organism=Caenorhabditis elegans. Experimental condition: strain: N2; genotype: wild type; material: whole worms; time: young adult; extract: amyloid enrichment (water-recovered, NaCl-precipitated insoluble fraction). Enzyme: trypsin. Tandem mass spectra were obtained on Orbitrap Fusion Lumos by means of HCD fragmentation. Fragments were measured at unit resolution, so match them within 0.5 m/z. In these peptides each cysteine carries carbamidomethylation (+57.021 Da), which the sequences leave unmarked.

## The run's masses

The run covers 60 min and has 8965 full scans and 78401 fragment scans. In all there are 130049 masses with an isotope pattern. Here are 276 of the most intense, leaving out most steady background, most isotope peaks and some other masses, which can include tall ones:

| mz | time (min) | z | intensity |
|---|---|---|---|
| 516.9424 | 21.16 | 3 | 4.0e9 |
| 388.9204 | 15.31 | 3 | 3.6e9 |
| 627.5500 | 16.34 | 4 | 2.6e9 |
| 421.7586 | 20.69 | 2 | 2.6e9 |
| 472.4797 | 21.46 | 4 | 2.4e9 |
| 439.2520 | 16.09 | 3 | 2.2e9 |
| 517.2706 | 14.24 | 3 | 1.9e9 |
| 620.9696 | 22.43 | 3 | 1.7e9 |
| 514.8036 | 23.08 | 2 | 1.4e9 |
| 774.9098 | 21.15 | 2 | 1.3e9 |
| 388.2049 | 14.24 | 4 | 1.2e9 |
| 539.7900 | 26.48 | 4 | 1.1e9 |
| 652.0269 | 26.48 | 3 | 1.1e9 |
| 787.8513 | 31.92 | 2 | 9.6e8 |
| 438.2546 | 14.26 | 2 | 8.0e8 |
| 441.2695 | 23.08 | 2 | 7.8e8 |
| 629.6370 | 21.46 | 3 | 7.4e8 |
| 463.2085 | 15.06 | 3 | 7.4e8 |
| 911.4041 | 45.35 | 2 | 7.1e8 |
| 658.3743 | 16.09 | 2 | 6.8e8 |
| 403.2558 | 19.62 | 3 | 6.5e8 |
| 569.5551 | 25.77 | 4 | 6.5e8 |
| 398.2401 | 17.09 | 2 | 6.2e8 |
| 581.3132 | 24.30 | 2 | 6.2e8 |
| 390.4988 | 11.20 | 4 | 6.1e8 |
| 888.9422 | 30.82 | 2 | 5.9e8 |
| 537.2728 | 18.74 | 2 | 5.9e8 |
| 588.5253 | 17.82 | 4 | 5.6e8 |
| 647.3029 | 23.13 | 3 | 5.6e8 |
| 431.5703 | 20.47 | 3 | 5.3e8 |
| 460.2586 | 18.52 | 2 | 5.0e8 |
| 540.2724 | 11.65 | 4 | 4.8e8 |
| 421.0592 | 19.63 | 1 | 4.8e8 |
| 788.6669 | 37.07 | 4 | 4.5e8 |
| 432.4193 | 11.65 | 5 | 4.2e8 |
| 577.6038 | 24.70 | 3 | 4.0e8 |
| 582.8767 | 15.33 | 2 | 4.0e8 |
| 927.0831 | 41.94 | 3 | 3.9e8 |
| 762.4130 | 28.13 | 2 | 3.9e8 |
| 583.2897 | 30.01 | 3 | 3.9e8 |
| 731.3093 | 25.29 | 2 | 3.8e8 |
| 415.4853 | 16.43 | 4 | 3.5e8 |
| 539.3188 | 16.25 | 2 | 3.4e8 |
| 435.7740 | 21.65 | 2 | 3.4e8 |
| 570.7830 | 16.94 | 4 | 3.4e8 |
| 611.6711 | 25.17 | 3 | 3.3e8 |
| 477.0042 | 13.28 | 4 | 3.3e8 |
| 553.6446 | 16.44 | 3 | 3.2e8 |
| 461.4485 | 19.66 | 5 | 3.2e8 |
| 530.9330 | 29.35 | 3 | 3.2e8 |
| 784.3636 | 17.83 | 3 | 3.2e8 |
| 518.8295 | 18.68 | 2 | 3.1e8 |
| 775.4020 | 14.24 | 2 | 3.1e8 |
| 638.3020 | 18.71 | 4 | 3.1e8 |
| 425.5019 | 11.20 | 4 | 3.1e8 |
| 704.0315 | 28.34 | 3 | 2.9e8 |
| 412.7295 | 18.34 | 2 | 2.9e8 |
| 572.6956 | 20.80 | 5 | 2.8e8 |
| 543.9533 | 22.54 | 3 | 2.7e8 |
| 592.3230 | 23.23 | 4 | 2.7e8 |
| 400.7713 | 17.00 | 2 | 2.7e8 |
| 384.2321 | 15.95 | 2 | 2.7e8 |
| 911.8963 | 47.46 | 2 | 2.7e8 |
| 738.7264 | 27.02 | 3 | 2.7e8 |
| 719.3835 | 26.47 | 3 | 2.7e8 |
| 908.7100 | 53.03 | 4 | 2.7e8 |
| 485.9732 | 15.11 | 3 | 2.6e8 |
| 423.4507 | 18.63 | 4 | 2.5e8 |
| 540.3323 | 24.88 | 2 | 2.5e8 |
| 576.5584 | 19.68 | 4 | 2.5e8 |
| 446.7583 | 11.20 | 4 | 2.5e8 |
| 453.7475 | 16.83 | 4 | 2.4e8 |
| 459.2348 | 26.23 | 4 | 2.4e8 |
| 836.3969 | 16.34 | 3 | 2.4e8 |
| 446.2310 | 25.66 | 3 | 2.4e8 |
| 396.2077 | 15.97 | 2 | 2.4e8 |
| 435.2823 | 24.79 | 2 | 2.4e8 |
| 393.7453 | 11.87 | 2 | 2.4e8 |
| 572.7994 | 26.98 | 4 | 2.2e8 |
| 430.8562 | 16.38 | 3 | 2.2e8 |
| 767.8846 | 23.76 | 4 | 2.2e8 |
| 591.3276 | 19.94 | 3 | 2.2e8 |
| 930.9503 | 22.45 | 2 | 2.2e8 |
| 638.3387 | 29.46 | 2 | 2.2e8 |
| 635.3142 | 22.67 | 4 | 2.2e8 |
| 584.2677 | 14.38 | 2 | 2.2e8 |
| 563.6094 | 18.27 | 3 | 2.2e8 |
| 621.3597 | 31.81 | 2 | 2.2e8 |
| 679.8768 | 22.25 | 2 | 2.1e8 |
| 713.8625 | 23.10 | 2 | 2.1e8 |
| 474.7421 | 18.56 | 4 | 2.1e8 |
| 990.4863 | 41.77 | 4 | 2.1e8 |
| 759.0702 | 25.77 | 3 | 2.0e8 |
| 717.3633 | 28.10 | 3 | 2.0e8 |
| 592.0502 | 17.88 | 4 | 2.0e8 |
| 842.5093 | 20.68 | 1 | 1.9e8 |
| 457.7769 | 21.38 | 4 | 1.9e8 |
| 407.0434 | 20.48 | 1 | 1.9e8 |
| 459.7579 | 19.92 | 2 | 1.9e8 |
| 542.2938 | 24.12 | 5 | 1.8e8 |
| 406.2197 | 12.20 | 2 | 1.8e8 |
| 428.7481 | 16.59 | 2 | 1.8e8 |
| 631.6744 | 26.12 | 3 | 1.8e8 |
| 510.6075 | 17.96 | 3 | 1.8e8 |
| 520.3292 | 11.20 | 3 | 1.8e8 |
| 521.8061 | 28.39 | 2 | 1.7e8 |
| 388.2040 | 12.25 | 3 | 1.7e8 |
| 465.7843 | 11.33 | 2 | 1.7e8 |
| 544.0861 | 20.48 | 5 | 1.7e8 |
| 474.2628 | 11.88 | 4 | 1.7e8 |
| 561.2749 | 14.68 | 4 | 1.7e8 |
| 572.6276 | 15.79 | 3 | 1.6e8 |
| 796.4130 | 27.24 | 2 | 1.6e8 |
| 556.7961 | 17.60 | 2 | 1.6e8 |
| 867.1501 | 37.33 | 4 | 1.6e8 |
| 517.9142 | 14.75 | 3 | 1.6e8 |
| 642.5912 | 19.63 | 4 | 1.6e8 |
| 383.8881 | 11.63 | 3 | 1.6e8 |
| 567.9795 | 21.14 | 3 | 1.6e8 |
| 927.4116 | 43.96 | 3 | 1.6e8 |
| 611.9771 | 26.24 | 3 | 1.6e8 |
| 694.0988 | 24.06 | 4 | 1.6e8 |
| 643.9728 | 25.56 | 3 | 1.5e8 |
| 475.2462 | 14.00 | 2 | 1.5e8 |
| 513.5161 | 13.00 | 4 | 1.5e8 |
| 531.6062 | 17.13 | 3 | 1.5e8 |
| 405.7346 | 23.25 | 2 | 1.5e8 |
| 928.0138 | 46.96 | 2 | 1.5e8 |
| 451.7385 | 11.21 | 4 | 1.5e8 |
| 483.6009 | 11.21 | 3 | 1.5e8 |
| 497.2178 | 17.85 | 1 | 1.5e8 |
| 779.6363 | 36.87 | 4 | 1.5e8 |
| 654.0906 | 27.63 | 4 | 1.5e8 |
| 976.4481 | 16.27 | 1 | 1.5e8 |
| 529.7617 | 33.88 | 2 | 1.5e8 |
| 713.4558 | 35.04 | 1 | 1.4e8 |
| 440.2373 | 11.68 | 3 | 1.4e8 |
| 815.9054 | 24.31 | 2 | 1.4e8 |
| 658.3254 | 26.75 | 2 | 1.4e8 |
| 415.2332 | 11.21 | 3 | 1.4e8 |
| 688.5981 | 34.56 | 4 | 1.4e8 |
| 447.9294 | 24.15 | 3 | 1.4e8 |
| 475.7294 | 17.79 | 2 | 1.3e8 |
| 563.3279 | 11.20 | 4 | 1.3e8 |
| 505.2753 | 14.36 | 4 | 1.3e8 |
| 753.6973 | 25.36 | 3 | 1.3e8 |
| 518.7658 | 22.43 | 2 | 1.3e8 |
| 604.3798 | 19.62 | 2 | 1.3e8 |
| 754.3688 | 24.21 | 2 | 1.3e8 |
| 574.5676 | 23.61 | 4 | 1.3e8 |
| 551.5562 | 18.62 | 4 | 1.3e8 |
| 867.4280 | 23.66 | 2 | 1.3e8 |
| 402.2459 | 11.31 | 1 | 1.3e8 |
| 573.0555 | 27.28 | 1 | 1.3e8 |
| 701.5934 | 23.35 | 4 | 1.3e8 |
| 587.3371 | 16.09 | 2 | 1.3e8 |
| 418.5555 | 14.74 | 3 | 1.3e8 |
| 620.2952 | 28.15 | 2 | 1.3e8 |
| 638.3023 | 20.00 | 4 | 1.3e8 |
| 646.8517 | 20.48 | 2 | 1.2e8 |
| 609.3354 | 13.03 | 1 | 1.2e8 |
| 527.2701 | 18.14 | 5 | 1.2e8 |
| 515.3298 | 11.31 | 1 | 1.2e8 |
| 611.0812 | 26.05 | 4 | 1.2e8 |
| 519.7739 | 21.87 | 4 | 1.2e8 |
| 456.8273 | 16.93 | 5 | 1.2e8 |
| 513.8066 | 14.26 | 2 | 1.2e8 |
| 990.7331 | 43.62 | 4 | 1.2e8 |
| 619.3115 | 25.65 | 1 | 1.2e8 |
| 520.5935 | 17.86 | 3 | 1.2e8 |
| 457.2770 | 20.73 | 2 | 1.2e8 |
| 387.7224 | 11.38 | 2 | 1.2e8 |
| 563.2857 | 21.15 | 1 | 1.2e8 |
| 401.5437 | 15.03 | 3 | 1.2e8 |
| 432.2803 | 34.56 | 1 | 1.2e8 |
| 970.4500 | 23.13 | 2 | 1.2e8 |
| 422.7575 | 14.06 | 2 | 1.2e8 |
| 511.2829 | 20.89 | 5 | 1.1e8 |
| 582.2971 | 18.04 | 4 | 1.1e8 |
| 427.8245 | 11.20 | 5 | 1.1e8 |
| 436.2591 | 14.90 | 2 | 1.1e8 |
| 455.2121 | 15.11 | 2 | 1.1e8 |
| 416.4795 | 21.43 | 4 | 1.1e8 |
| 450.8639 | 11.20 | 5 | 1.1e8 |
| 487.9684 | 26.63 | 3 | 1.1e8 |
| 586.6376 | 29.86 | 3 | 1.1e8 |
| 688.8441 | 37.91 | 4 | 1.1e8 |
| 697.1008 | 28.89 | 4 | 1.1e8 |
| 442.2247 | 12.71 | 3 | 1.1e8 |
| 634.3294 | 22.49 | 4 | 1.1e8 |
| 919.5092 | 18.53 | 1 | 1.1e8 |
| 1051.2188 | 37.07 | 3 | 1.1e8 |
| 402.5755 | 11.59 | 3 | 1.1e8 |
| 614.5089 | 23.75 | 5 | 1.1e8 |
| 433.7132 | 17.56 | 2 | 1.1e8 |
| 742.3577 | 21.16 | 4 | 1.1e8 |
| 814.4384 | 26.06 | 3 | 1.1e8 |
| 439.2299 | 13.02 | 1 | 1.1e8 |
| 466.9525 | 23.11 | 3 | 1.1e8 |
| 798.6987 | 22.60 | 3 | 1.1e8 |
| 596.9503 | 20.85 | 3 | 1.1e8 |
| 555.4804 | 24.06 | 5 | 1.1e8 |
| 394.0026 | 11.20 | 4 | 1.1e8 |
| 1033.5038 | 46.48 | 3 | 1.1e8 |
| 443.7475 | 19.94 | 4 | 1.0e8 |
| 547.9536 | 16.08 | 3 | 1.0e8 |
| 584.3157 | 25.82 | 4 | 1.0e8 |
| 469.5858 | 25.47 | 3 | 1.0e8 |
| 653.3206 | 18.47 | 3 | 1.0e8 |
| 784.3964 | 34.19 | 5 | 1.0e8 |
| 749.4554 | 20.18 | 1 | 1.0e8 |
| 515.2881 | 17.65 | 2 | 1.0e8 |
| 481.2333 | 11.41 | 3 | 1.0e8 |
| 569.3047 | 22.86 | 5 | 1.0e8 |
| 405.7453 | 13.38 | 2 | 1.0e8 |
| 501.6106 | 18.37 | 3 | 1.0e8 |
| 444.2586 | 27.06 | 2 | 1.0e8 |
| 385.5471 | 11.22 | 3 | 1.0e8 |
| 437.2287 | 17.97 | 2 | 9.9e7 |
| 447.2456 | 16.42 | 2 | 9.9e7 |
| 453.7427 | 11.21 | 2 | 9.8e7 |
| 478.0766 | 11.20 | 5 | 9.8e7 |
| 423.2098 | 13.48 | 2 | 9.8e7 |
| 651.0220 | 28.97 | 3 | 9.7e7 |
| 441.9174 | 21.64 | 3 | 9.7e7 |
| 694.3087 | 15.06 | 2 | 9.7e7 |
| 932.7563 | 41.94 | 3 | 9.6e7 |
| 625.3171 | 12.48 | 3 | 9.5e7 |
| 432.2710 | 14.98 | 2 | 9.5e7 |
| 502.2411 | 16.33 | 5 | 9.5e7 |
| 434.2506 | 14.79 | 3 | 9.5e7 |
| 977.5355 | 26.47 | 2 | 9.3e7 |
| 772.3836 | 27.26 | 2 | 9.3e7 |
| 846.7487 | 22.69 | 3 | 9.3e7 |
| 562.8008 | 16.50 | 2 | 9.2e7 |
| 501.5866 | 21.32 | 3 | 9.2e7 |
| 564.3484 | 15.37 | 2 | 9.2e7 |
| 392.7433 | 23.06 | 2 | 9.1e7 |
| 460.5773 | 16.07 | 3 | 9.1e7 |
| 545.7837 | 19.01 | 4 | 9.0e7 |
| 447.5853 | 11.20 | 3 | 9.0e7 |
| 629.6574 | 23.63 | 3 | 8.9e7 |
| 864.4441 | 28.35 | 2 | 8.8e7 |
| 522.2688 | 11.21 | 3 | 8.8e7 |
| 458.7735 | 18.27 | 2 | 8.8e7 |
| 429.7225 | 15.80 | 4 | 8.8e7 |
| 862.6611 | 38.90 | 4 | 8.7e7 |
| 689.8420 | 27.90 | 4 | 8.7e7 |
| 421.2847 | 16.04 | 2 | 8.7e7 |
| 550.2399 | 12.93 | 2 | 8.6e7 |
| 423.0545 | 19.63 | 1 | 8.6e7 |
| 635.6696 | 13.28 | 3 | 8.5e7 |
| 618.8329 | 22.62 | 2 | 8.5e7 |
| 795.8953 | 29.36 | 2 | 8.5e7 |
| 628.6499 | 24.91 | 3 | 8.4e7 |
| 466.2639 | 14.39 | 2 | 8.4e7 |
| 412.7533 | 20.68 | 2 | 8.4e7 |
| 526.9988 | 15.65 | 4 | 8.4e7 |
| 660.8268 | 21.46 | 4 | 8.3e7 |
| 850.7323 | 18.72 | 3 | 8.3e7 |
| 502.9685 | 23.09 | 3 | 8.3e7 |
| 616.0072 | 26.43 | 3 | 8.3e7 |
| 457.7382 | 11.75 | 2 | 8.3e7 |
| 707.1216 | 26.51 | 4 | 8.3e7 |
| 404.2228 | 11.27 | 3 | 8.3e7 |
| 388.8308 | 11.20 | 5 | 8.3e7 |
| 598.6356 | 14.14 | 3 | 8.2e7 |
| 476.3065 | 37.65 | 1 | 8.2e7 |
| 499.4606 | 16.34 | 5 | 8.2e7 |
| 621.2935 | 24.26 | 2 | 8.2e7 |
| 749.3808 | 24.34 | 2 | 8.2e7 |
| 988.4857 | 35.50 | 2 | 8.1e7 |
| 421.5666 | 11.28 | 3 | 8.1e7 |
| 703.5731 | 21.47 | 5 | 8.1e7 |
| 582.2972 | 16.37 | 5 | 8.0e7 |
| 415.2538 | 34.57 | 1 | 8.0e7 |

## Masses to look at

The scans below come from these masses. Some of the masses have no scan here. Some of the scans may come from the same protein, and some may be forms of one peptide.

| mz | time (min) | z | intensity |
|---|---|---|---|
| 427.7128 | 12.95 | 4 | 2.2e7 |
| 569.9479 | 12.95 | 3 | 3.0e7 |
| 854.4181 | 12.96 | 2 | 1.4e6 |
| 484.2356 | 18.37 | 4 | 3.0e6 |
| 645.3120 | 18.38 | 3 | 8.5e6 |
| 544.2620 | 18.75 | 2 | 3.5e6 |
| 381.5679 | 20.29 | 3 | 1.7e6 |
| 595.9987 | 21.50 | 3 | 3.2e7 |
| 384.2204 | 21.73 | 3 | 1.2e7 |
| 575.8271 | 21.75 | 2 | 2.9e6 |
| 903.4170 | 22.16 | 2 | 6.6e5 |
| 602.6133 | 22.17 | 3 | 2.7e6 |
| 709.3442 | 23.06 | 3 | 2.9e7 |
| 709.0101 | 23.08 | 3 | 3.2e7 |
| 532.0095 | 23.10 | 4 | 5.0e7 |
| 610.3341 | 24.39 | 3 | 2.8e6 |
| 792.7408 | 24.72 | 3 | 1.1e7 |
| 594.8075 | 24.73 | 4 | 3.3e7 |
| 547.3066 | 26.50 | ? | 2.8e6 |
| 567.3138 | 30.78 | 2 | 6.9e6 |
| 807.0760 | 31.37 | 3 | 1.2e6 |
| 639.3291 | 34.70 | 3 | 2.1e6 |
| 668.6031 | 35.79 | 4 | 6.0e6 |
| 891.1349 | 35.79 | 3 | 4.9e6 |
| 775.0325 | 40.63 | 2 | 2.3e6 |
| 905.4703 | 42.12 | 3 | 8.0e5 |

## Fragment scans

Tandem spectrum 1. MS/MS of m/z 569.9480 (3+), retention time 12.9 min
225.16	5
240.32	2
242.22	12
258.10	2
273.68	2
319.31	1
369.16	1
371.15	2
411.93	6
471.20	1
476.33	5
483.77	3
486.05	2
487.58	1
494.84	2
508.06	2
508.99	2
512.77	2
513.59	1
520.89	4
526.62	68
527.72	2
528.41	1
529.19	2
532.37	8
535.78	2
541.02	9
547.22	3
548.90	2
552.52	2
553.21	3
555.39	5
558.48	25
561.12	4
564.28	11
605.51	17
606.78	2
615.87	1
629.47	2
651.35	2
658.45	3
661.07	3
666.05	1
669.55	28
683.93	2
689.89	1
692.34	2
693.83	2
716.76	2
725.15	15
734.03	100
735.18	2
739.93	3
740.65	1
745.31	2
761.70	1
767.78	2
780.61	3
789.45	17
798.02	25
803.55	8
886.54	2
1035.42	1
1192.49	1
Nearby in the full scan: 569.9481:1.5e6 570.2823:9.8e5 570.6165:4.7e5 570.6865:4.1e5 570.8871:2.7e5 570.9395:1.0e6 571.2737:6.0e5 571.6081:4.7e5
Annotated peaks: b2-NH3 (225.16), b2 (242.22), b3 (371.15), y6^2 (411.93), y7^2 (476.33), y12-H2O^3 or y12-NH3^3 (526.62), y12^3 or y8-NH3^2 (532.37), y8^2 (541.02), parent-H2O^3 (564.28), y9^2 (605.51), y5-NH3 (658.45), y10^2 (669.55), y11-H2O^2 or y11-NH3^2 (725.15), y11^2 (734.03), y12^2 (798.02)
Putative IDs:
- IQEKEEEFENTRR | very high
Source protein: Myosin-3 (myo-3, P12844)

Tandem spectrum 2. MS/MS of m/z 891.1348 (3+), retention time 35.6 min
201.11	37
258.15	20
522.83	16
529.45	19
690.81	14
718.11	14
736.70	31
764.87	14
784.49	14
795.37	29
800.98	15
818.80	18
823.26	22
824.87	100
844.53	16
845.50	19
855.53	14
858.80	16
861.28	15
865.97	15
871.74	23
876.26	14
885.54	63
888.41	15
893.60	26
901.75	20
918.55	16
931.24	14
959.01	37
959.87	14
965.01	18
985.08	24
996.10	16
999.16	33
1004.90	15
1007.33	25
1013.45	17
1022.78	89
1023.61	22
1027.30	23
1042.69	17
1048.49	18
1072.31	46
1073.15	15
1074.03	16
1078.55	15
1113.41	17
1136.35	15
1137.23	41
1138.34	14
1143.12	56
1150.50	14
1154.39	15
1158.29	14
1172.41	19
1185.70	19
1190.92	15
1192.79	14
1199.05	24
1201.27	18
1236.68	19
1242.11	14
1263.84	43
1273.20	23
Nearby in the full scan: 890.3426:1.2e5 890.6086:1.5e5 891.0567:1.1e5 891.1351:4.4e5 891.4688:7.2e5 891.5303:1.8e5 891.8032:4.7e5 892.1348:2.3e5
Annotated peaks: b2 (201.11), b5 (529.45), y14^2 (736.70), y23^3 (824.87), y16^2 (844.53), b17^2 or b8 (871.74), parent-H2O^3 (885.54), y19^2 (1022.78), b20^2 (1042.69), y20^2 (1072.31), b21^2 (1078.55)
Putative IDs:
- SLAQEVKDLTDQLGEGGRSVAELQK | high
Source protein: Myosin-3 (myo-3, P12844)

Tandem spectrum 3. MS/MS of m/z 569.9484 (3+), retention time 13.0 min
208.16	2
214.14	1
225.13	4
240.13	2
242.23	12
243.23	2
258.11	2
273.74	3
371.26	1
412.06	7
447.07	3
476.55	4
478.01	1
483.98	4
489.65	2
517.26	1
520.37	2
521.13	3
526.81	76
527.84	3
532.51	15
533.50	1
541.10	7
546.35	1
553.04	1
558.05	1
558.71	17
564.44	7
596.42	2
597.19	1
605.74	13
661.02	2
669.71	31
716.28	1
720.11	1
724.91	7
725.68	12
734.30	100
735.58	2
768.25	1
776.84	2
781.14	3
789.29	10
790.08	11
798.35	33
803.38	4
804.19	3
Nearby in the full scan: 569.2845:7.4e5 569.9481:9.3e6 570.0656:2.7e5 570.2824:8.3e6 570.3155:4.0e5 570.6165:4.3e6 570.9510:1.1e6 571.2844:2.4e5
Same precursor as scan 1 and at about the same time. The peaks in common include scan 1's b2, y6^2, y7^2, y8^2, y9^2, y10^2, y11^2 and y12^2.
Annotated peaks: b2-NH3 (225.13), b2 (242.23), y4^2 (273.74), y6^2 (412.06), y7^2 (476.55), y12^3 or y8-NH3^2 (532.51), y8^2 (541.10), y9^2 (605.74), y10^2 (669.71), y11-H2O^2 (724.91), y11-NH3^2 (725.68), y11^2 (734.30), y12-H2O^2 or y12-NH3^2 (789.29), y12^2 (798.35)
Putative IDs:
- IQEKEEEFENTRR | very high
Source protein: Myosin-3 (myo-3, P12844)

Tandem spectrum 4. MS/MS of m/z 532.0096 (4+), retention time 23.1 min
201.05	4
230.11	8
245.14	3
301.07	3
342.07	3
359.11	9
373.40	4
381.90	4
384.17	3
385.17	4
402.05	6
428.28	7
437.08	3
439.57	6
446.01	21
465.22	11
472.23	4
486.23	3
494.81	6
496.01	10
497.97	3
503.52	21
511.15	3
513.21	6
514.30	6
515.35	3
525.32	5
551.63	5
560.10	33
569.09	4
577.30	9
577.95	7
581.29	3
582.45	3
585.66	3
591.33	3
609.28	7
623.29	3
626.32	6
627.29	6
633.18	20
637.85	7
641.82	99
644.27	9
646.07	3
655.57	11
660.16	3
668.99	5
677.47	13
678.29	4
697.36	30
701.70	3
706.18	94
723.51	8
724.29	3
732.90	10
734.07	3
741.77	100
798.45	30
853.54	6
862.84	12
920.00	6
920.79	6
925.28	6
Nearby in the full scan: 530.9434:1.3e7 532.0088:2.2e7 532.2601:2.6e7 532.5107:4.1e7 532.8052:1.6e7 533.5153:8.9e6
Annotated peaks: b4-H2O (384.17), b4-NH3 (385.17), y7^2 (446.01), y8^2 (503.52), b5-H2O (513.21), y9^2 (560.10), b6-H2O (626.32), y10^2 (641.82), b6 (644.27), y11^2 (706.18), y12^2 (741.77), y14^2 (862.84), y15^2 (920.00)
Putative IDs:
- TANDELAEYLDSTRRENK | very high
Source protein: Myosin-3 (myo-3, P12844)

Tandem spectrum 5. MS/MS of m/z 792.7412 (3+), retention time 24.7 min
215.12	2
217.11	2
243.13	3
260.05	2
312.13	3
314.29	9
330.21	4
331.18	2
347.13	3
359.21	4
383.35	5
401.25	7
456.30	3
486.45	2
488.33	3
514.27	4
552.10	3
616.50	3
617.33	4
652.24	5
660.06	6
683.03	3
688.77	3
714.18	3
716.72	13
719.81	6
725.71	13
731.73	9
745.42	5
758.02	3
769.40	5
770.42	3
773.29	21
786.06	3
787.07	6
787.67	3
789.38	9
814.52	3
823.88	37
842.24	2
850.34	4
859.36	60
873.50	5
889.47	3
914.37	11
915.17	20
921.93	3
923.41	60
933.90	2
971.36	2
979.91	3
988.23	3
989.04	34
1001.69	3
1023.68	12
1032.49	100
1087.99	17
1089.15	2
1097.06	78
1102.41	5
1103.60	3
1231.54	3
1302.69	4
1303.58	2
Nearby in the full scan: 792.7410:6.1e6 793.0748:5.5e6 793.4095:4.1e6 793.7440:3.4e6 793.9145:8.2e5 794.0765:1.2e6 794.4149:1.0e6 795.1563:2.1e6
Annotated peaks: b3 (314.29), y3 (359.21), b4 (401.25), y4 (488.33), b5-H2O (514.27), y10^2 (616.50), y5 (617.33), y12^2 (716.72), y19^3 (731.73), y6 (745.42), y13^2 (773.29), y14^2 (823.88), y15^2 (859.36), y7 (873.50), y16-H2O^2 or y16-NH3^2 (914.37), y16^2 (923.41), y8 (1001.69), y18^2 (1032.49), y19-H2O^2 or y19-NH3^2 (1087.99), y10 (1231.54), y11 (1302.69), y11 13C (1303.58)
Putative IDs:
- ALESMQATLEAETKQKEEALR | very high
Source protein: Myosin-3 (myo-3, P12844)

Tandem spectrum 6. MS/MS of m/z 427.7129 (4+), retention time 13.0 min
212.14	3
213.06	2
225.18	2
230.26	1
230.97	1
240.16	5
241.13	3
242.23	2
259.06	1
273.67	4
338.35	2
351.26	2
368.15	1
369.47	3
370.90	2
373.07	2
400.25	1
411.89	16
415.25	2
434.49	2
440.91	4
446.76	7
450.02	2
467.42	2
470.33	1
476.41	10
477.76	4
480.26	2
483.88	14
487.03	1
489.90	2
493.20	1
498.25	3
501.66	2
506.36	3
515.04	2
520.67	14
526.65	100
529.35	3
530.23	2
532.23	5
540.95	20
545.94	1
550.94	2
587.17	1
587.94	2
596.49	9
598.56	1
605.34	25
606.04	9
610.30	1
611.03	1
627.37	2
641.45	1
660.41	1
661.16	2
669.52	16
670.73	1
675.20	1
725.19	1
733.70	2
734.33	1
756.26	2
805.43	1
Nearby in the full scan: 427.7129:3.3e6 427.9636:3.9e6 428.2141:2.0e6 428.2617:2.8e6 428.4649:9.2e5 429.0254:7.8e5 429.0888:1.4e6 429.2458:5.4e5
Same neutral mass as scan 1, at another charge and at about the same time. The peaks in common include scan 1's y6^2, y7^2, y8^2, y9^2 and y10^2.
Annotated peaks: y4^2 (273.67), y5^2 (338.35), y6^2 (411.89), y7^2 (476.41), y12-H2O^3 or y12-NH3^3 (526.65), y4-NH3 (529.35), y8^2 (540.95), y9-H2O^2 (596.49), y9^2 (605.34), y10^2 (669.52)
Putative IDs:
- IQEKEEEFENTRR | very high
Source protein: Myosin-3 (myo-3, P12844)

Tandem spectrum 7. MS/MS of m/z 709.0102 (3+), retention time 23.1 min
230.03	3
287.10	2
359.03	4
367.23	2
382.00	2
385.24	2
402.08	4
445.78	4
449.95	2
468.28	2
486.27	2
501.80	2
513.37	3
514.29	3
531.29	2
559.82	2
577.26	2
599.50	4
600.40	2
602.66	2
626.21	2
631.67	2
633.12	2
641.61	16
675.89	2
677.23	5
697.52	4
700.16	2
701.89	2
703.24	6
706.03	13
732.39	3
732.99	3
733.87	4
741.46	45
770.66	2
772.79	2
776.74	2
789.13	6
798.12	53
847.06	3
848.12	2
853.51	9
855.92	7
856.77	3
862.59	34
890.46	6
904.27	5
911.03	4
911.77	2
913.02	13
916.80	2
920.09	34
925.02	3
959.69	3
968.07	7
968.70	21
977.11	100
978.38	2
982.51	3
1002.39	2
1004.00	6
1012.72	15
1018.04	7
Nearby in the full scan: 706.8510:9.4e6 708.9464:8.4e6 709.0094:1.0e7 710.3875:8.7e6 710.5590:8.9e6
The same neutral mass as scan 4, in a different charge state and at about the same time. Recurring here: scan 4's y7^2, y9^2, y10^2, y11^2, y12^2, y14^2 and y15^2.
Annotated peaks: b3 (287.10), b4-NH3 (385.24), b4 (402.08), y7^2 (445.78), y9^2 (559.82), b6-H2O (626.21), y10^2 (641.61), y11^2 (706.03), y12^2 (741.46), y13^2 (798.12), y14-H2O^2 (853.51), y14^2 (862.59), y7 (890.46), y15^2 (920.09), y16^2 (977.11), y17^2 (1012.72)
Putative IDs:
- TANDELAEYLDSTRRENK | very high
Source protein: Myosin-3 (myo-3, P12844)

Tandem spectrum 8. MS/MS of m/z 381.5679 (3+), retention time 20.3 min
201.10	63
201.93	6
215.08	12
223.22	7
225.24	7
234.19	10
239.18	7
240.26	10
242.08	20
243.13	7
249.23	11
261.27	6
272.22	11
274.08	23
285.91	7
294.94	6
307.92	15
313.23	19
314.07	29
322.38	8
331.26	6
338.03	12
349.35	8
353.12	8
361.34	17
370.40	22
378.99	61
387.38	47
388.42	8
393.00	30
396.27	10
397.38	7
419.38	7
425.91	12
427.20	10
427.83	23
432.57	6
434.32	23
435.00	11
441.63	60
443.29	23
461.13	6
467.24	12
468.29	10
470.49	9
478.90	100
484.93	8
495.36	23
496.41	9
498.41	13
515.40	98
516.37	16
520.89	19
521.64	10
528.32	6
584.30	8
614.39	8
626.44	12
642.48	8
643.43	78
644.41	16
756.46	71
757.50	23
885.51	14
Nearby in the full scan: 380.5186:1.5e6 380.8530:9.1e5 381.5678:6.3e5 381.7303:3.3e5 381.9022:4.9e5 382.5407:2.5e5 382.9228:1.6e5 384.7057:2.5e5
Annotated peaks: y2 (274.08), y5^2 (322.38), y6^2 or b7^2 (378.99), y3 (387.38), y3 13C (388.42), y7^2 (443.29), y8^2 (478.90), b9^2 (484.93), y4-NH3 (498.41), y4 (515.40), y4 13C (516.37), y9^2 (528.32), y5 (643.43), y5 13C (644.41), y6 or b7 (756.46), y7 (885.51)
Putative IDs:
- SVAELQKIVR | very high
Source protein: Myosin-3 (myo-3, P12844)

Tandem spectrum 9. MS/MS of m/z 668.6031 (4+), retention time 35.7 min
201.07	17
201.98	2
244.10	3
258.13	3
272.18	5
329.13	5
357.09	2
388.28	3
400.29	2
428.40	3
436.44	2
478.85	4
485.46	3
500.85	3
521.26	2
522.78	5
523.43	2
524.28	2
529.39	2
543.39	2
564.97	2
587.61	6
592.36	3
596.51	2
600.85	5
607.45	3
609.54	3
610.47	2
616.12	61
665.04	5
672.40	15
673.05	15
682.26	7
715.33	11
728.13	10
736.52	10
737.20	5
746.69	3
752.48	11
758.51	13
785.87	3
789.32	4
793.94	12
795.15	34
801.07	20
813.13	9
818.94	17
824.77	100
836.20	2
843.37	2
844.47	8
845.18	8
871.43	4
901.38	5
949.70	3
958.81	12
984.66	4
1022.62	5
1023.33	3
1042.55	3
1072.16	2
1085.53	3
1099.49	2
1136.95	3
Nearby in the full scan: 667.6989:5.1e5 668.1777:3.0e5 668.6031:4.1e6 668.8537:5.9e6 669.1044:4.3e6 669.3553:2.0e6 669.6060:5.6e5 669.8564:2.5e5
The same neutral mass as scan 2, in a different charge state and at about the same time. Shared peaks include that scan's b2, b5, b20^2, y14^2, y16^2, y19^2, y20^2 and y23^3.
Annotated peaks: b2 (201.07), a3 (244.10), y2-NH3 (258.13), b3 (272.18), y3 (388.28), b4 (400.29), b5 (529.39), y12^2 (616.12), b12^2 (665.04), y13^2 (672.40), y20^3 (715.33), y14^2 (736.52), y21^3 (758.51), y15^2 (793.94), y22-H2O^3 or y22-NH3^3 (795.15), y22^3 (801.07), y23^3 (824.77), y16^2 (844.47), y18^2 (958.81), y19^2 (1022.62), b20^2 (1042.55), y20^2 (1072.16), b10 (1085.53)
Putative IDs:
- SLAQEVKDLTDQLGEGGRSVAELQK | very high
Source protein: Myosin-3 (myo-3, P12844)

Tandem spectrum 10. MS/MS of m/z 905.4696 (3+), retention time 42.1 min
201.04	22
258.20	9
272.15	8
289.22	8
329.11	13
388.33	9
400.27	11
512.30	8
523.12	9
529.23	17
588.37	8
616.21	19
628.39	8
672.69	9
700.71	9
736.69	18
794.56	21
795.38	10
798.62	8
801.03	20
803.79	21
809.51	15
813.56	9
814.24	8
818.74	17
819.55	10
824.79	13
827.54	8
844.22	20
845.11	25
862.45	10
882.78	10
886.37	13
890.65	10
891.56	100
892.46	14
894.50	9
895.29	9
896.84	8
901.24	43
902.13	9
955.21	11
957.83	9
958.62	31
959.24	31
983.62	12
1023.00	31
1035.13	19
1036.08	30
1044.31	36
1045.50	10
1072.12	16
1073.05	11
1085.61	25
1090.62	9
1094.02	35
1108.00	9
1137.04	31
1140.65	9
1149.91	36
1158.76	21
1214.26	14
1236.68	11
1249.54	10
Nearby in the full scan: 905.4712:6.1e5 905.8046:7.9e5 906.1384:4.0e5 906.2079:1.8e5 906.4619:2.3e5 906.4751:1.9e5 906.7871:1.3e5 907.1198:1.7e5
Relative to scan 9, the neutral mass is about 43.00 Da heavier. Recurring here: scan 9's b3, b5, y3, y12^2, y13^2, y14^2, y16^2 and y18^2. Moved by the same mass, divided by the ion's charge: that scan's y20^2 to 1094.02.
Annotated peaks: b2 (201.04), b3 (272.15), y3 (388.33), b4 or b7^2 (400.27), b5 (529.23), y5 (588.37), y12^2 (616.21), b6 (628.39), y13^2 (672.69), y14^2 (736.69), b23^3 (814.24), y16^2 (844.22), a8 (886.37), y17^2 (901.24), y18^2 (958.62), y19^2 or y10 (1044.31), b21-H2O^2 (1090.62), y20^2 (1094.02)
Putative IDs:
- SLAQEVK(carb)DLTDQLGEGGRSVAELQK | high
Source protein: Myosin-3 (myo-3, P12844)

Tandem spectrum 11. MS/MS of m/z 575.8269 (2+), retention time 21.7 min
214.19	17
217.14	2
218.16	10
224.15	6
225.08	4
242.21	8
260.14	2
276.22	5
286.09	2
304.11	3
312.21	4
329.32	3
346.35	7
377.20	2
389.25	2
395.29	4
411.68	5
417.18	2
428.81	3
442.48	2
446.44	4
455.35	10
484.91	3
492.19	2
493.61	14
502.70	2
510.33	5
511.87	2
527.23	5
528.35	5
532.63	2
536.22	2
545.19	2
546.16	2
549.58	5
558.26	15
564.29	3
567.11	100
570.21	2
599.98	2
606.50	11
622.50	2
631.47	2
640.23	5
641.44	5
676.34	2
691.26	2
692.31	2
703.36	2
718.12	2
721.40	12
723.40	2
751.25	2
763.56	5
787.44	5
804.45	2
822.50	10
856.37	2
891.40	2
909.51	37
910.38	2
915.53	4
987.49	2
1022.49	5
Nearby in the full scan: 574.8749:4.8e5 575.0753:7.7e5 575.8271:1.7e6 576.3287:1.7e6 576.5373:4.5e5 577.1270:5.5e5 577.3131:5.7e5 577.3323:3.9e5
Annotated peaks: a2 (214.19), y2 (218.16), b2-H2O (224.15), b2 (242.21), b3-NH3 (312.21), y3 (346.35), y8^2 (455.35), y9^2 (511.87), b5-H2O (527.23), parent-H2O^2 (567.11), y5 (606.50), b6-NH3 (641.44), y6 (721.40), b7-H2O (787.44), y7-H2O (804.45), y7 (822.50), y8 (909.51), y8 13C (910.38), b8-H2O (915.53), b9-NH3 (987.49)
Putative IDs:
- QLSTDLFKAK | very high
Source protein: Myosin-3 (myo-3, P12844)

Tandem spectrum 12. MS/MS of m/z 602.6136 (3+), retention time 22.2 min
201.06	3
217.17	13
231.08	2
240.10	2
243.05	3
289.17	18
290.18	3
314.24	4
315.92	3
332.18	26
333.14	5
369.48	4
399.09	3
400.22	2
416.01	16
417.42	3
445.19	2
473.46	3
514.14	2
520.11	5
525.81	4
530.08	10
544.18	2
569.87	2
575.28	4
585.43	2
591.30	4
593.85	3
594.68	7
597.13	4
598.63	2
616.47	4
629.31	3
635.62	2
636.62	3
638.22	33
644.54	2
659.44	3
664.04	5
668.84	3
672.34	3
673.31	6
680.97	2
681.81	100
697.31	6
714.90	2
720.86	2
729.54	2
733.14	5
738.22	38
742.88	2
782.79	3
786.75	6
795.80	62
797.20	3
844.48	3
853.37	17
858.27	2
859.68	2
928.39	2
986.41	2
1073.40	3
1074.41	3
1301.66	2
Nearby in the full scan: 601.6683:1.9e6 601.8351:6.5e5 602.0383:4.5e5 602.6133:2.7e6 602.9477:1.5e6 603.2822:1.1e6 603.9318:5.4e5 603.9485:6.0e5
Annotated peaks: b2 (217.17), y2 (289.17), b3-H2O (314.24), b3 (332.18), y7^2 (416.01), b4 (445.19), y8^2 (473.46), y9^2 (530.08), y11^2 (638.22), y12^2 (681.81), y13^2 (738.22), y14^2 (795.80), y15^2 (853.37)
Putative IDs:
- TDDLSSELDAAQRDNR | very high
Source protein: Myosin-3 (myo-3, P12844)

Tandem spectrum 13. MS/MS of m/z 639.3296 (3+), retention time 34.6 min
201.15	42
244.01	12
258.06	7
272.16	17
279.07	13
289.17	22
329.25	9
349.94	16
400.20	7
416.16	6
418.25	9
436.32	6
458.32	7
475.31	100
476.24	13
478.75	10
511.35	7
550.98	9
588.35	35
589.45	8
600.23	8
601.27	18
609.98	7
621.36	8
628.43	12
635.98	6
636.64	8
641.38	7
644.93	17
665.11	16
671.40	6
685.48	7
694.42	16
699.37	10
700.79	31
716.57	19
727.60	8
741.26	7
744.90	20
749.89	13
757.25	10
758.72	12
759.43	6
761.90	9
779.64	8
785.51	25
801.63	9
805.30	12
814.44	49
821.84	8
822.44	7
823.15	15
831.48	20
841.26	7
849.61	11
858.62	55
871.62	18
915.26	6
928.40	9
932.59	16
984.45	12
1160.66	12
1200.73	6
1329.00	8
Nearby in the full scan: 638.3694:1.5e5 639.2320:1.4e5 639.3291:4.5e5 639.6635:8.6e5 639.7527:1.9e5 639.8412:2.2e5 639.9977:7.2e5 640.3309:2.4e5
Compared with scan 2, the neutral mass is about 755.42 Da lighter. The peaks in common include scan 2's b2. Moved by the same mass, divided by the ion's charge: that scan's b20^2 to 665.11 (b12^2 here), y19^2 to 644.93 (y12^2 here), y20^2 to 694.42 (y13^2 here).
Annotated peaks: b2 (201.15), b3 or y3-NH3 (272.16), y3 (289.17), y8^2 (416.16), y4 (418.25), b8^2 (436.32), y5 (475.31), y5 13C (476.24), b5-H2O (511.35), y6 (588.35), y6 13C (589.45), b11^2 (601.27), b6 (628.43), y12-H2O^2 (635.98), y12^2 (644.93), b12^2 (665.11), y13-H2O^2 (685.48), y13^2 (694.42), y7-NH3 (699.37), y7 (716.57), b14^2 or y14-H2O^2 (749.89), b15^2 (814.44), y15^2 (823.15), y8 (831.48), y16-H2O^2 (849.61), y16^2 (858.62), b17^2 or b8 (871.62), y17^2 (915.26), y9 (932.59), b9 (984.45), y11 (1160.66), b11 (1200.73)
Putative IDs:
- SLAQEVKDLTDQLGEGGR | very high
Source protein: Myosin-3 (myo-3, P12844)

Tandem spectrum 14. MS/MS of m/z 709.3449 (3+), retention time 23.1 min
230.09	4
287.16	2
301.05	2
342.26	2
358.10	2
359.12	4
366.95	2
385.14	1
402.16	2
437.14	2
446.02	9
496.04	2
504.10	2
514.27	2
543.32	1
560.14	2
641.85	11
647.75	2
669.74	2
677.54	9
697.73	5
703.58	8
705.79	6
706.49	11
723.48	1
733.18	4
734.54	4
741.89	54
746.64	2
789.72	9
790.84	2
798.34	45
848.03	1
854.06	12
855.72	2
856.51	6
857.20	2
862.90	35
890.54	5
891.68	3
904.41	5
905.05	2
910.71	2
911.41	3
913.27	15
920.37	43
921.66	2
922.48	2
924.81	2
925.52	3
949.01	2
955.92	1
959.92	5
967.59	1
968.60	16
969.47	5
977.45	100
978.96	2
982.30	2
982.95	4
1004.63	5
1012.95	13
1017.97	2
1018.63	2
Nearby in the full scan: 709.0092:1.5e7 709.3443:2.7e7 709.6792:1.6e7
Against scan 4, this peptide measures about 1.00 Da heavier. Shared peaks include that scan's y10^2, y11^2, y12^2, y14^2 and y15^2.
Annotated peaks: b4 (402.16), y10^2 (641.85), y11^2 (706.49), y12^2 (741.89), y13^2 (798.34), y14-H2O^2 (854.06), y14^2 (862.90), y15^2 (920.37), y16-H2O^2 (968.60), y16^2 (977.45), y17^2 (1012.95)
Putative IDs:
- TANDELAEYLDSTRREN(deam)K | high
Source protein: Myosin-3 (myo-3, P12844)

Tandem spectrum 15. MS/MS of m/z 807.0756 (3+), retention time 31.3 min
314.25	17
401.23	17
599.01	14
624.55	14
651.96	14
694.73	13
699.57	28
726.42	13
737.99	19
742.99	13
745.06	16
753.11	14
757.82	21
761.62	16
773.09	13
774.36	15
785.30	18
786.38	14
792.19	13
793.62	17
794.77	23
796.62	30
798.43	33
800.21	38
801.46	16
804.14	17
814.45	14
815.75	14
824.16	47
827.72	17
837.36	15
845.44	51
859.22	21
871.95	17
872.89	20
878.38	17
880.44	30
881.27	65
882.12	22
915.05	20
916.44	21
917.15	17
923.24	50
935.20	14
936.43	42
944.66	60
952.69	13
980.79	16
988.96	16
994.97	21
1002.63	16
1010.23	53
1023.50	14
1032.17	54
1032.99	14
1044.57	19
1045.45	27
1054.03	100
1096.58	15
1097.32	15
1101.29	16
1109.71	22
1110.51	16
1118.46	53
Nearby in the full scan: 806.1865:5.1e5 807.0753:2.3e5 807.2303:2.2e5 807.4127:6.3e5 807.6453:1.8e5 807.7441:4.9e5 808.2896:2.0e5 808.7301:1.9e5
Annotated peaks: no assignments
Putative IDs: unassigned

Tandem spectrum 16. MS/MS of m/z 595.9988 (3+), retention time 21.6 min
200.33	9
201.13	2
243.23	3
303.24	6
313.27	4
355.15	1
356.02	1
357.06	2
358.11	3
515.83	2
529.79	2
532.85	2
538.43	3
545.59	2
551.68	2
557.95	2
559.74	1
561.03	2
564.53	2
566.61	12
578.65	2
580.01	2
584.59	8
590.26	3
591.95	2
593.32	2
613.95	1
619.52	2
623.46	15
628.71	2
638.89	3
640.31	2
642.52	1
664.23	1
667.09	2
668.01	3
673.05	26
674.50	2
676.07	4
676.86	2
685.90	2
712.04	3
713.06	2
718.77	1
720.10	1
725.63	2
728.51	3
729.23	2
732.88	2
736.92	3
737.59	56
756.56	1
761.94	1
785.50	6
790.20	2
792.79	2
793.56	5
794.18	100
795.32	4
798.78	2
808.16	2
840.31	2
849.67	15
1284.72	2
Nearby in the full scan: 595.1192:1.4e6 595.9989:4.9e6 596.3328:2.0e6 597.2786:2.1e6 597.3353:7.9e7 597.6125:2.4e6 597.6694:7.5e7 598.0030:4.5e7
Annotated peaks: b2 (200.33), y2 (303.24), b3 (313.27), y8^2 (515.83), y14-H2O^3 (566.61), y9^2 (580.01), parent-H2O^3 (590.26), y10^2 (623.46), y11^2 (673.05), y12^2 (737.59), y13^2 (794.18)
Putative IDs:
- AQIEVSQIRSEIEKR | very high
Source protein: Myosin-3 (myo-3, P12844)

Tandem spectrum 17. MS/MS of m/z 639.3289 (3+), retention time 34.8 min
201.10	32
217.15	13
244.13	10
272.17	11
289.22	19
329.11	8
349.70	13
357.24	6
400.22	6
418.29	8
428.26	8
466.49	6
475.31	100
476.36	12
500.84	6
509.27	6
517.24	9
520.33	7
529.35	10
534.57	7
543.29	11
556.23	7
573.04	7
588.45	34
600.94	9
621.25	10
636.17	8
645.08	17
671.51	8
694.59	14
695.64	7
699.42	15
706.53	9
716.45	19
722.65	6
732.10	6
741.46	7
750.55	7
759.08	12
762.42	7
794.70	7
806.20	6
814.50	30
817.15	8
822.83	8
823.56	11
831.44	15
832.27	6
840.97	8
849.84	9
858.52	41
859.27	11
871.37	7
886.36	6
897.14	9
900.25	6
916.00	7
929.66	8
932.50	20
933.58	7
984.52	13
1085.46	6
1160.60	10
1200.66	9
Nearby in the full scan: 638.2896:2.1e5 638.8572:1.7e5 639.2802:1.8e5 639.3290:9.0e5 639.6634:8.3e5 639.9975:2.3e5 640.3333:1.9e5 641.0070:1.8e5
Same precursor as scan 13 and at about the same time. Recurring here: scan 13's y7, y8, y9, y11, y12^2, y13^2, y15^2 and y16^2.
Annotated peaks: b2 (201.10), a3 (244.13), b3 (272.17), y3 (289.22), y4 (418.29), y5 (475.31), y5 13C (476.36), b5 (529.35), b10^2 or y15-H2O^3 (543.29), y6 (588.45), b11^2 (600.94), y12^2 (645.08), y13^2 (694.59), y7-NH3 (699.42), y7 (716.45), y14^2 (759.08), b15^2 (814.50), y15^2 (822.83), y8 (831.44), y8 13C (832.27), y16^2 (858.52), y9 (932.50), y9 13C (933.58), b9 (984.52), y11 (1160.60), b11 (1200.66)
Putative IDs:
- SLAQEVKDLTDQLGEGGR | very high
Source protein: Myosin-3 (myo-3, P12844)

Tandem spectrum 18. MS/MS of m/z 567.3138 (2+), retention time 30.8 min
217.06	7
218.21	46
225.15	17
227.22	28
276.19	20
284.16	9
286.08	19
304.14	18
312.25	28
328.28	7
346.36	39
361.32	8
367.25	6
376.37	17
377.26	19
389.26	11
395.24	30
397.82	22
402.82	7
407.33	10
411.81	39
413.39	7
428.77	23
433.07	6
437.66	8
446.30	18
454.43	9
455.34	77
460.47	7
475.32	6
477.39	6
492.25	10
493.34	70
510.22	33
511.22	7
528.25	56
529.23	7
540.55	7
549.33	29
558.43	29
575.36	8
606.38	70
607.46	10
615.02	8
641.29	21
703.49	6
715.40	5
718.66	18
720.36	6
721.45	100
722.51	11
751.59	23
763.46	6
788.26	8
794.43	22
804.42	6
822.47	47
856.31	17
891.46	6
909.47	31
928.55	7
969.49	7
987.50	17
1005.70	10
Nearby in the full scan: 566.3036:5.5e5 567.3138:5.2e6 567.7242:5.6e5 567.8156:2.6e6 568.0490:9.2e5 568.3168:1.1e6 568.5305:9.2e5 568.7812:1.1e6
Against scan 11, this peptide measures about 17.03 Da lighter. Shared peaks include scan 11's y2, y3, y5, y6, y7, y8 and y8^2. Shifted by that mass: that scan's b2 to 225.15.
Annotated peaks: y2 (218.21), b2 (225.15), a3 (284.16), b3 (312.25), y3-H2O (328.28), y3 (346.36), y6^2 (361.32), b4-H2O (395.24), y7^2 (411.81), y8^2 (455.34), y4-H2O (475.32), y4 (493.34), b5-H2O (510.22), b5 (528.25), b5 13C (529.23), parent-H2O^2 (558.43), y5 (606.38), y5 13C (607.46), b6 (641.29), y6-H2O (703.49), y6 (721.45), y6 13C (722.51), b7 (788.26), y7-H2O (804.42), y7 (822.47), y8-H2O (891.46), y8 (909.47), b9-H2O (969.49), b9 (987.50)
Putative IDs:
- (pyro)-QLSTDLFKAK | very high
Source protein: Myosin-3 (myo-3, P12844)

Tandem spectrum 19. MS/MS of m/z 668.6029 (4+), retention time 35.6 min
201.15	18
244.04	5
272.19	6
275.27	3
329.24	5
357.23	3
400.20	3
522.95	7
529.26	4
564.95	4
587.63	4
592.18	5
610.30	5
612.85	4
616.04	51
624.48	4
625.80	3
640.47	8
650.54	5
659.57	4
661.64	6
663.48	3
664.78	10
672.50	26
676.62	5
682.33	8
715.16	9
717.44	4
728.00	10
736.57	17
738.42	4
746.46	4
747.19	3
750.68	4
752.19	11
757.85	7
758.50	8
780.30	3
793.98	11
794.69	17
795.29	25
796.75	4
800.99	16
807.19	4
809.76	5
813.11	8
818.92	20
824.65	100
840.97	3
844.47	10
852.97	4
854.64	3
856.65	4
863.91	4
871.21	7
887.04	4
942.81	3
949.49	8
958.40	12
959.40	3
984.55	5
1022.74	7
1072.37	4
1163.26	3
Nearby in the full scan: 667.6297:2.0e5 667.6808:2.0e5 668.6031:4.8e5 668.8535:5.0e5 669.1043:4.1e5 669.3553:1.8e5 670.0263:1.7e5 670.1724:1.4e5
Same neutral mass as scan 2, at another charge and at about the same time. Recurring here: that scan's b2, b5, y14^2, y16^2, y19^2 and y23^3.
Annotated peaks: b2 (201.15), b3 (272.19), y2 (275.27), b4 (400.20), b5 (529.26), b6-H2O (610.30), y12^2 (616.04), b12^2 (664.78), y13^2 (672.50), y20^3 (715.16), y14^2 (736.57), b7-H2O (738.42), y21-H2O^3 (752.19), y15^2 (793.98), y22^3 (800.99), y23^3 (824.65), y16^2 (844.47), y18^2 (958.40), b9 (984.55), y19^2 (1022.74)
Putative IDs:
- SLAQEVKDLTDQLGEGGRSVAELQK | very high
Source protein: Myosin-3 (myo-3, P12844)

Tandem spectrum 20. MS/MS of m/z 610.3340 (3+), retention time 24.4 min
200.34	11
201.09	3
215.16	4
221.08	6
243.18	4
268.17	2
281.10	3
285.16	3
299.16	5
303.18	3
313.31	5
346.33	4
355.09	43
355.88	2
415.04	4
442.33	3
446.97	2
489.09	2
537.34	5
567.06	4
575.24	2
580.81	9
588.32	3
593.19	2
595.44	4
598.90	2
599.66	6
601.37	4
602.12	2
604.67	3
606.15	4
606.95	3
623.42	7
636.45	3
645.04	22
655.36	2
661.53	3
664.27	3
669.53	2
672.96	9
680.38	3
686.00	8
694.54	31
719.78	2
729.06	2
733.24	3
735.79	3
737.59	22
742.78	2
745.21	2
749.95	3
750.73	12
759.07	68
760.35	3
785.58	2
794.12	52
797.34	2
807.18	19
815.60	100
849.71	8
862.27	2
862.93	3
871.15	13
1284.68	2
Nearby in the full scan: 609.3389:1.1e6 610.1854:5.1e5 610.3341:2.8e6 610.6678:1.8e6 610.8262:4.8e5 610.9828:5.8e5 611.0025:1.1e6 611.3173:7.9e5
Relative to scan 16, the neutral mass is about 43.01 Da heavier. Recurring here: that scan's b2 and b3. Moved by the same mass, divided by the ion's charge: scan 16's y2 to 346.33, y8^2 to 537.34, y9^2 to 601.37, y10^2 to 645.04, y11^2 to 694.54.
Annotated peaks: b2 (200.34), b3 (313.31), y2 (346.33), b4 (442.33), y8^2 (537.34), y14-H2O^3 (580.81), y4 (588.32), y9^2 (601.37), y10^2 (645.04), y11^2 (694.54), y12^2 (759.07), y13^2 (815.60)
Putative IDs:
- AQIEVSQIRSEIEK(carb)R | low
Source protein: Myosin-3 (myo-3, P12844), if the peptide is right

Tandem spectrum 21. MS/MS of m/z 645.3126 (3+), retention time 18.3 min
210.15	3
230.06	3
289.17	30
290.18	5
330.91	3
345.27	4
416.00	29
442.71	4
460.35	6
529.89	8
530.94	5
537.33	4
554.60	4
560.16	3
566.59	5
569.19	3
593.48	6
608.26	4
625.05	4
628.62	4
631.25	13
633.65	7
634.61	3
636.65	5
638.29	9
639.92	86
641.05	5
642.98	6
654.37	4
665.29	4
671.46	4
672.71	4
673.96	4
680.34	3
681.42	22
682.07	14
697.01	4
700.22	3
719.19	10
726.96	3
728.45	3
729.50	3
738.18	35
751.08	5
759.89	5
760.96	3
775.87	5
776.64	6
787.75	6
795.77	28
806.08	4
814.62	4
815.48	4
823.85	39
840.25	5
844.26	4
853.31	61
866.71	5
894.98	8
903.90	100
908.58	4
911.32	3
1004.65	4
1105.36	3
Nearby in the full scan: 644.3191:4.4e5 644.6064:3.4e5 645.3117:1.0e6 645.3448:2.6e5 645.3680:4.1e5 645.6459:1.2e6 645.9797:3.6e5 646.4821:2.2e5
Relative to scan 12, this peptide measures about 128.10 Da heavier. Recurring here: scan 12's y2, y7^2, y9^2, y11^2, y12^2, y13^2, y14^2 and y15^2. Shifted by that mass: that scan's b2 to 345.27 (b3 here), b3 to 460.35 (b4 here).
Annotated peaks: b2 (230.06), y2 (289.17), b3 (345.27), y7^2 (416.00), b4 (460.35), y9^2 (529.89), y4 (560.16), y11^2 (638.29), y12^2 (681.42), y13^2 (738.18), y14^2 (795.77), b15^2 (823.85), y15^2 (853.31), y16^2 (903.90)
Putative IDs:
- KTDDLSSELDAAQRDNR | very high
Source protein: Myosin-3 (myo-3, P12844)

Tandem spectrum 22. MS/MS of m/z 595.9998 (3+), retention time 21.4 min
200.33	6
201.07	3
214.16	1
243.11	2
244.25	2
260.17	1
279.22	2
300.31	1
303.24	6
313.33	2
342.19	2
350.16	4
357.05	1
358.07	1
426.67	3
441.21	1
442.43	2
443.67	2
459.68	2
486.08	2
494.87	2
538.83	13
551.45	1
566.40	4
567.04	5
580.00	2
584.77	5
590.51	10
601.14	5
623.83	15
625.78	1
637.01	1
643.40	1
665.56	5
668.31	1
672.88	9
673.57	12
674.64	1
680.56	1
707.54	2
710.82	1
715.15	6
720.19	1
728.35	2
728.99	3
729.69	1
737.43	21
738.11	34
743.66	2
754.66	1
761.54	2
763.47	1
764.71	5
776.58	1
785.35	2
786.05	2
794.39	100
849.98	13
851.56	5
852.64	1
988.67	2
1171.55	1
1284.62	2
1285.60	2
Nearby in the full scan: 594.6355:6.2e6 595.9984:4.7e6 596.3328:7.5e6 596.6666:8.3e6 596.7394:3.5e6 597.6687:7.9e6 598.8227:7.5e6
The same precursor as scan 16 and at about the same time. The peaks in common include that scan's b2, y2, y10^2, y11^2, y12^2 and y13^2.
Annotated peaks: b2 (200.33), y2 (303.24), y10^2 (623.83), y11^2 (672.88), y12^2 (737.43), y13^2 (794.39), b8-H2O (851.56), b8-H2O 13C (852.64)
Putative IDs:
- AQIEVSQIRSEIEKR | very high
Source protein: Myosin-3 (myo-3, P12844)

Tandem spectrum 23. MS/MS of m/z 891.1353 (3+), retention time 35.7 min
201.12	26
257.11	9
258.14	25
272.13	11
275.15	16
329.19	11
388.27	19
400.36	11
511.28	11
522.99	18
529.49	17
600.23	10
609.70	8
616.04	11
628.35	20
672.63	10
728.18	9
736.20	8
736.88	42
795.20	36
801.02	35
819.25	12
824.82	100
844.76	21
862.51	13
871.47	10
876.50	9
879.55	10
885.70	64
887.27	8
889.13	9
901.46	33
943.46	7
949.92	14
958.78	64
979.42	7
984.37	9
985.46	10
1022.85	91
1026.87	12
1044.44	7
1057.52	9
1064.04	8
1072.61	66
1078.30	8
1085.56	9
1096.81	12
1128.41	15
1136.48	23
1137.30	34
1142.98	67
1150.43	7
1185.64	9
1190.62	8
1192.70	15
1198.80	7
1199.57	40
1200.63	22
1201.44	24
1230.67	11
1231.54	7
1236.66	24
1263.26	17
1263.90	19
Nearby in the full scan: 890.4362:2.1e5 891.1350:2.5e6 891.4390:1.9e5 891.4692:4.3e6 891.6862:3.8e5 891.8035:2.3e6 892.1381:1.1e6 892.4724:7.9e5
Same neutral mass as scan 9, in a different charge state and at about the same time. Shared peaks include that scan's y12^2, y13^2, y14^2, y16^2, y18^2, y19^2, y22^3 and y23^3.
Annotated peaks: b2 (201.12), y2-NH3 (258.14), b3 (272.13), y2 (275.15), y3 (388.27), b4 (400.36), b5-H2O (511.28), y10^2 (522.99), y12^2 (616.04), b6 (628.35), y13^2 (672.63), y14^2 (736.88), y22^3 (801.02), y23^3 (824.82), y16^2 (844.76), b17-H2O^2 or y24^3 (862.51), b8 or b17^2 (871.47), y17^2 (901.46), y18^2 (958.78), y19^2 (1022.85), y10 (1044.44), b21^2 (1078.30), b10 (1085.56), y21^2 (1136.48), b22^2 (1142.98), b23^2 (1199.57), y12 (1230.67), y12 13C (1231.54), b24^2 (1263.26)
Putative IDs:
- SLAQEVKDLTDQLGEGGRSVAELQK | very high
Source protein: Myosin-3 (myo-3, P12844)

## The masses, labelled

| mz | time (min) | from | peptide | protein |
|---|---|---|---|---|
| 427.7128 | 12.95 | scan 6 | IQEKEEEFENTRR | myo-3 |
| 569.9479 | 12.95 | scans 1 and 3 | IQEKEEEFENTRR | myo-3 |
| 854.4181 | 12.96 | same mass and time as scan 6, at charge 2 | IQEKEEEFENTRR | myo-3 |
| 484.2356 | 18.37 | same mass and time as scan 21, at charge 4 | KTDDLSSELDAAQRDNR | myo-3 |
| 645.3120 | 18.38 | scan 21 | KTDDLSSELDAAQRDNR | myo-3 |
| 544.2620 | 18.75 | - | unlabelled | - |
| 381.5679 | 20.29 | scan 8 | SVAELQKIVR | myo-3 |
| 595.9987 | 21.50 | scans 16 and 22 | AQIEVSQIRSEIEKR | myo-3 |
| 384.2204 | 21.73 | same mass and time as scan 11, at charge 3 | QLSTDLFKAK | myo-3 |
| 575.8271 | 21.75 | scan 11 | QLSTDLFKAK | myo-3 |
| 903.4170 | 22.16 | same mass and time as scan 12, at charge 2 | TDDLSSELDAAQRDNR | myo-3 |
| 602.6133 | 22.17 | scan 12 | TDDLSSELDAAQRDNR | myo-3 |
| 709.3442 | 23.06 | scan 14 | TANDELAEYLDSTRREN(deam)K | myo-3 |
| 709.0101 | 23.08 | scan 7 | TANDELAEYLDSTRRENK | myo-3 |
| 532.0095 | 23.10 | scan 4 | TANDELAEYLDSTRRENK | myo-3 |
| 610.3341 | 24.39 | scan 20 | AQIEVSQIRSEIEK(carb)R (uncertain) | myo-3, if the peptide is right |
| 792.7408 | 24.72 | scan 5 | ALESMQATLEAETKQKEEALR | myo-3 |
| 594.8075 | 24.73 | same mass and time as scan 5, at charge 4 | ALESMQATLEAETKQKEEALR | myo-3 |
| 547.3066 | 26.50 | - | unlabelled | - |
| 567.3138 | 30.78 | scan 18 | (pyro)-QLSTDLFKAK | myo-3 |
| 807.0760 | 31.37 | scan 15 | unlabelled | - |
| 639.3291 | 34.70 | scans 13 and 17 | SLAQEVKDLTDQLGEGGR | myo-3 |
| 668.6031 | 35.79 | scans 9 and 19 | SLAQEVKDLTDQLGEGGRSVAELQK | myo-3 |
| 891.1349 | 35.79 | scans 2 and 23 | SLAQEVKDLTDQLGEGGRSVAELQK | myo-3 |
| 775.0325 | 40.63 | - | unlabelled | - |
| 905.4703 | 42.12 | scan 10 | SLAQEVK(carb)DLTDQLGEGGRSVAELQK | myo-3 |

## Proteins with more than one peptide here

- Scans 1, 2, 3, 4, 5, 6, 7, 8, 9, 10, 11, 12, 13, 14, 16, 17, 18, 19, 21, 22 and 23: 10 peptides of Myosin-3 (myo-3, P12844). These scans cover residues 1472-1544, 1574-1601 and 1606-1626 of its 1969 residues. Scan 20 may belong here too.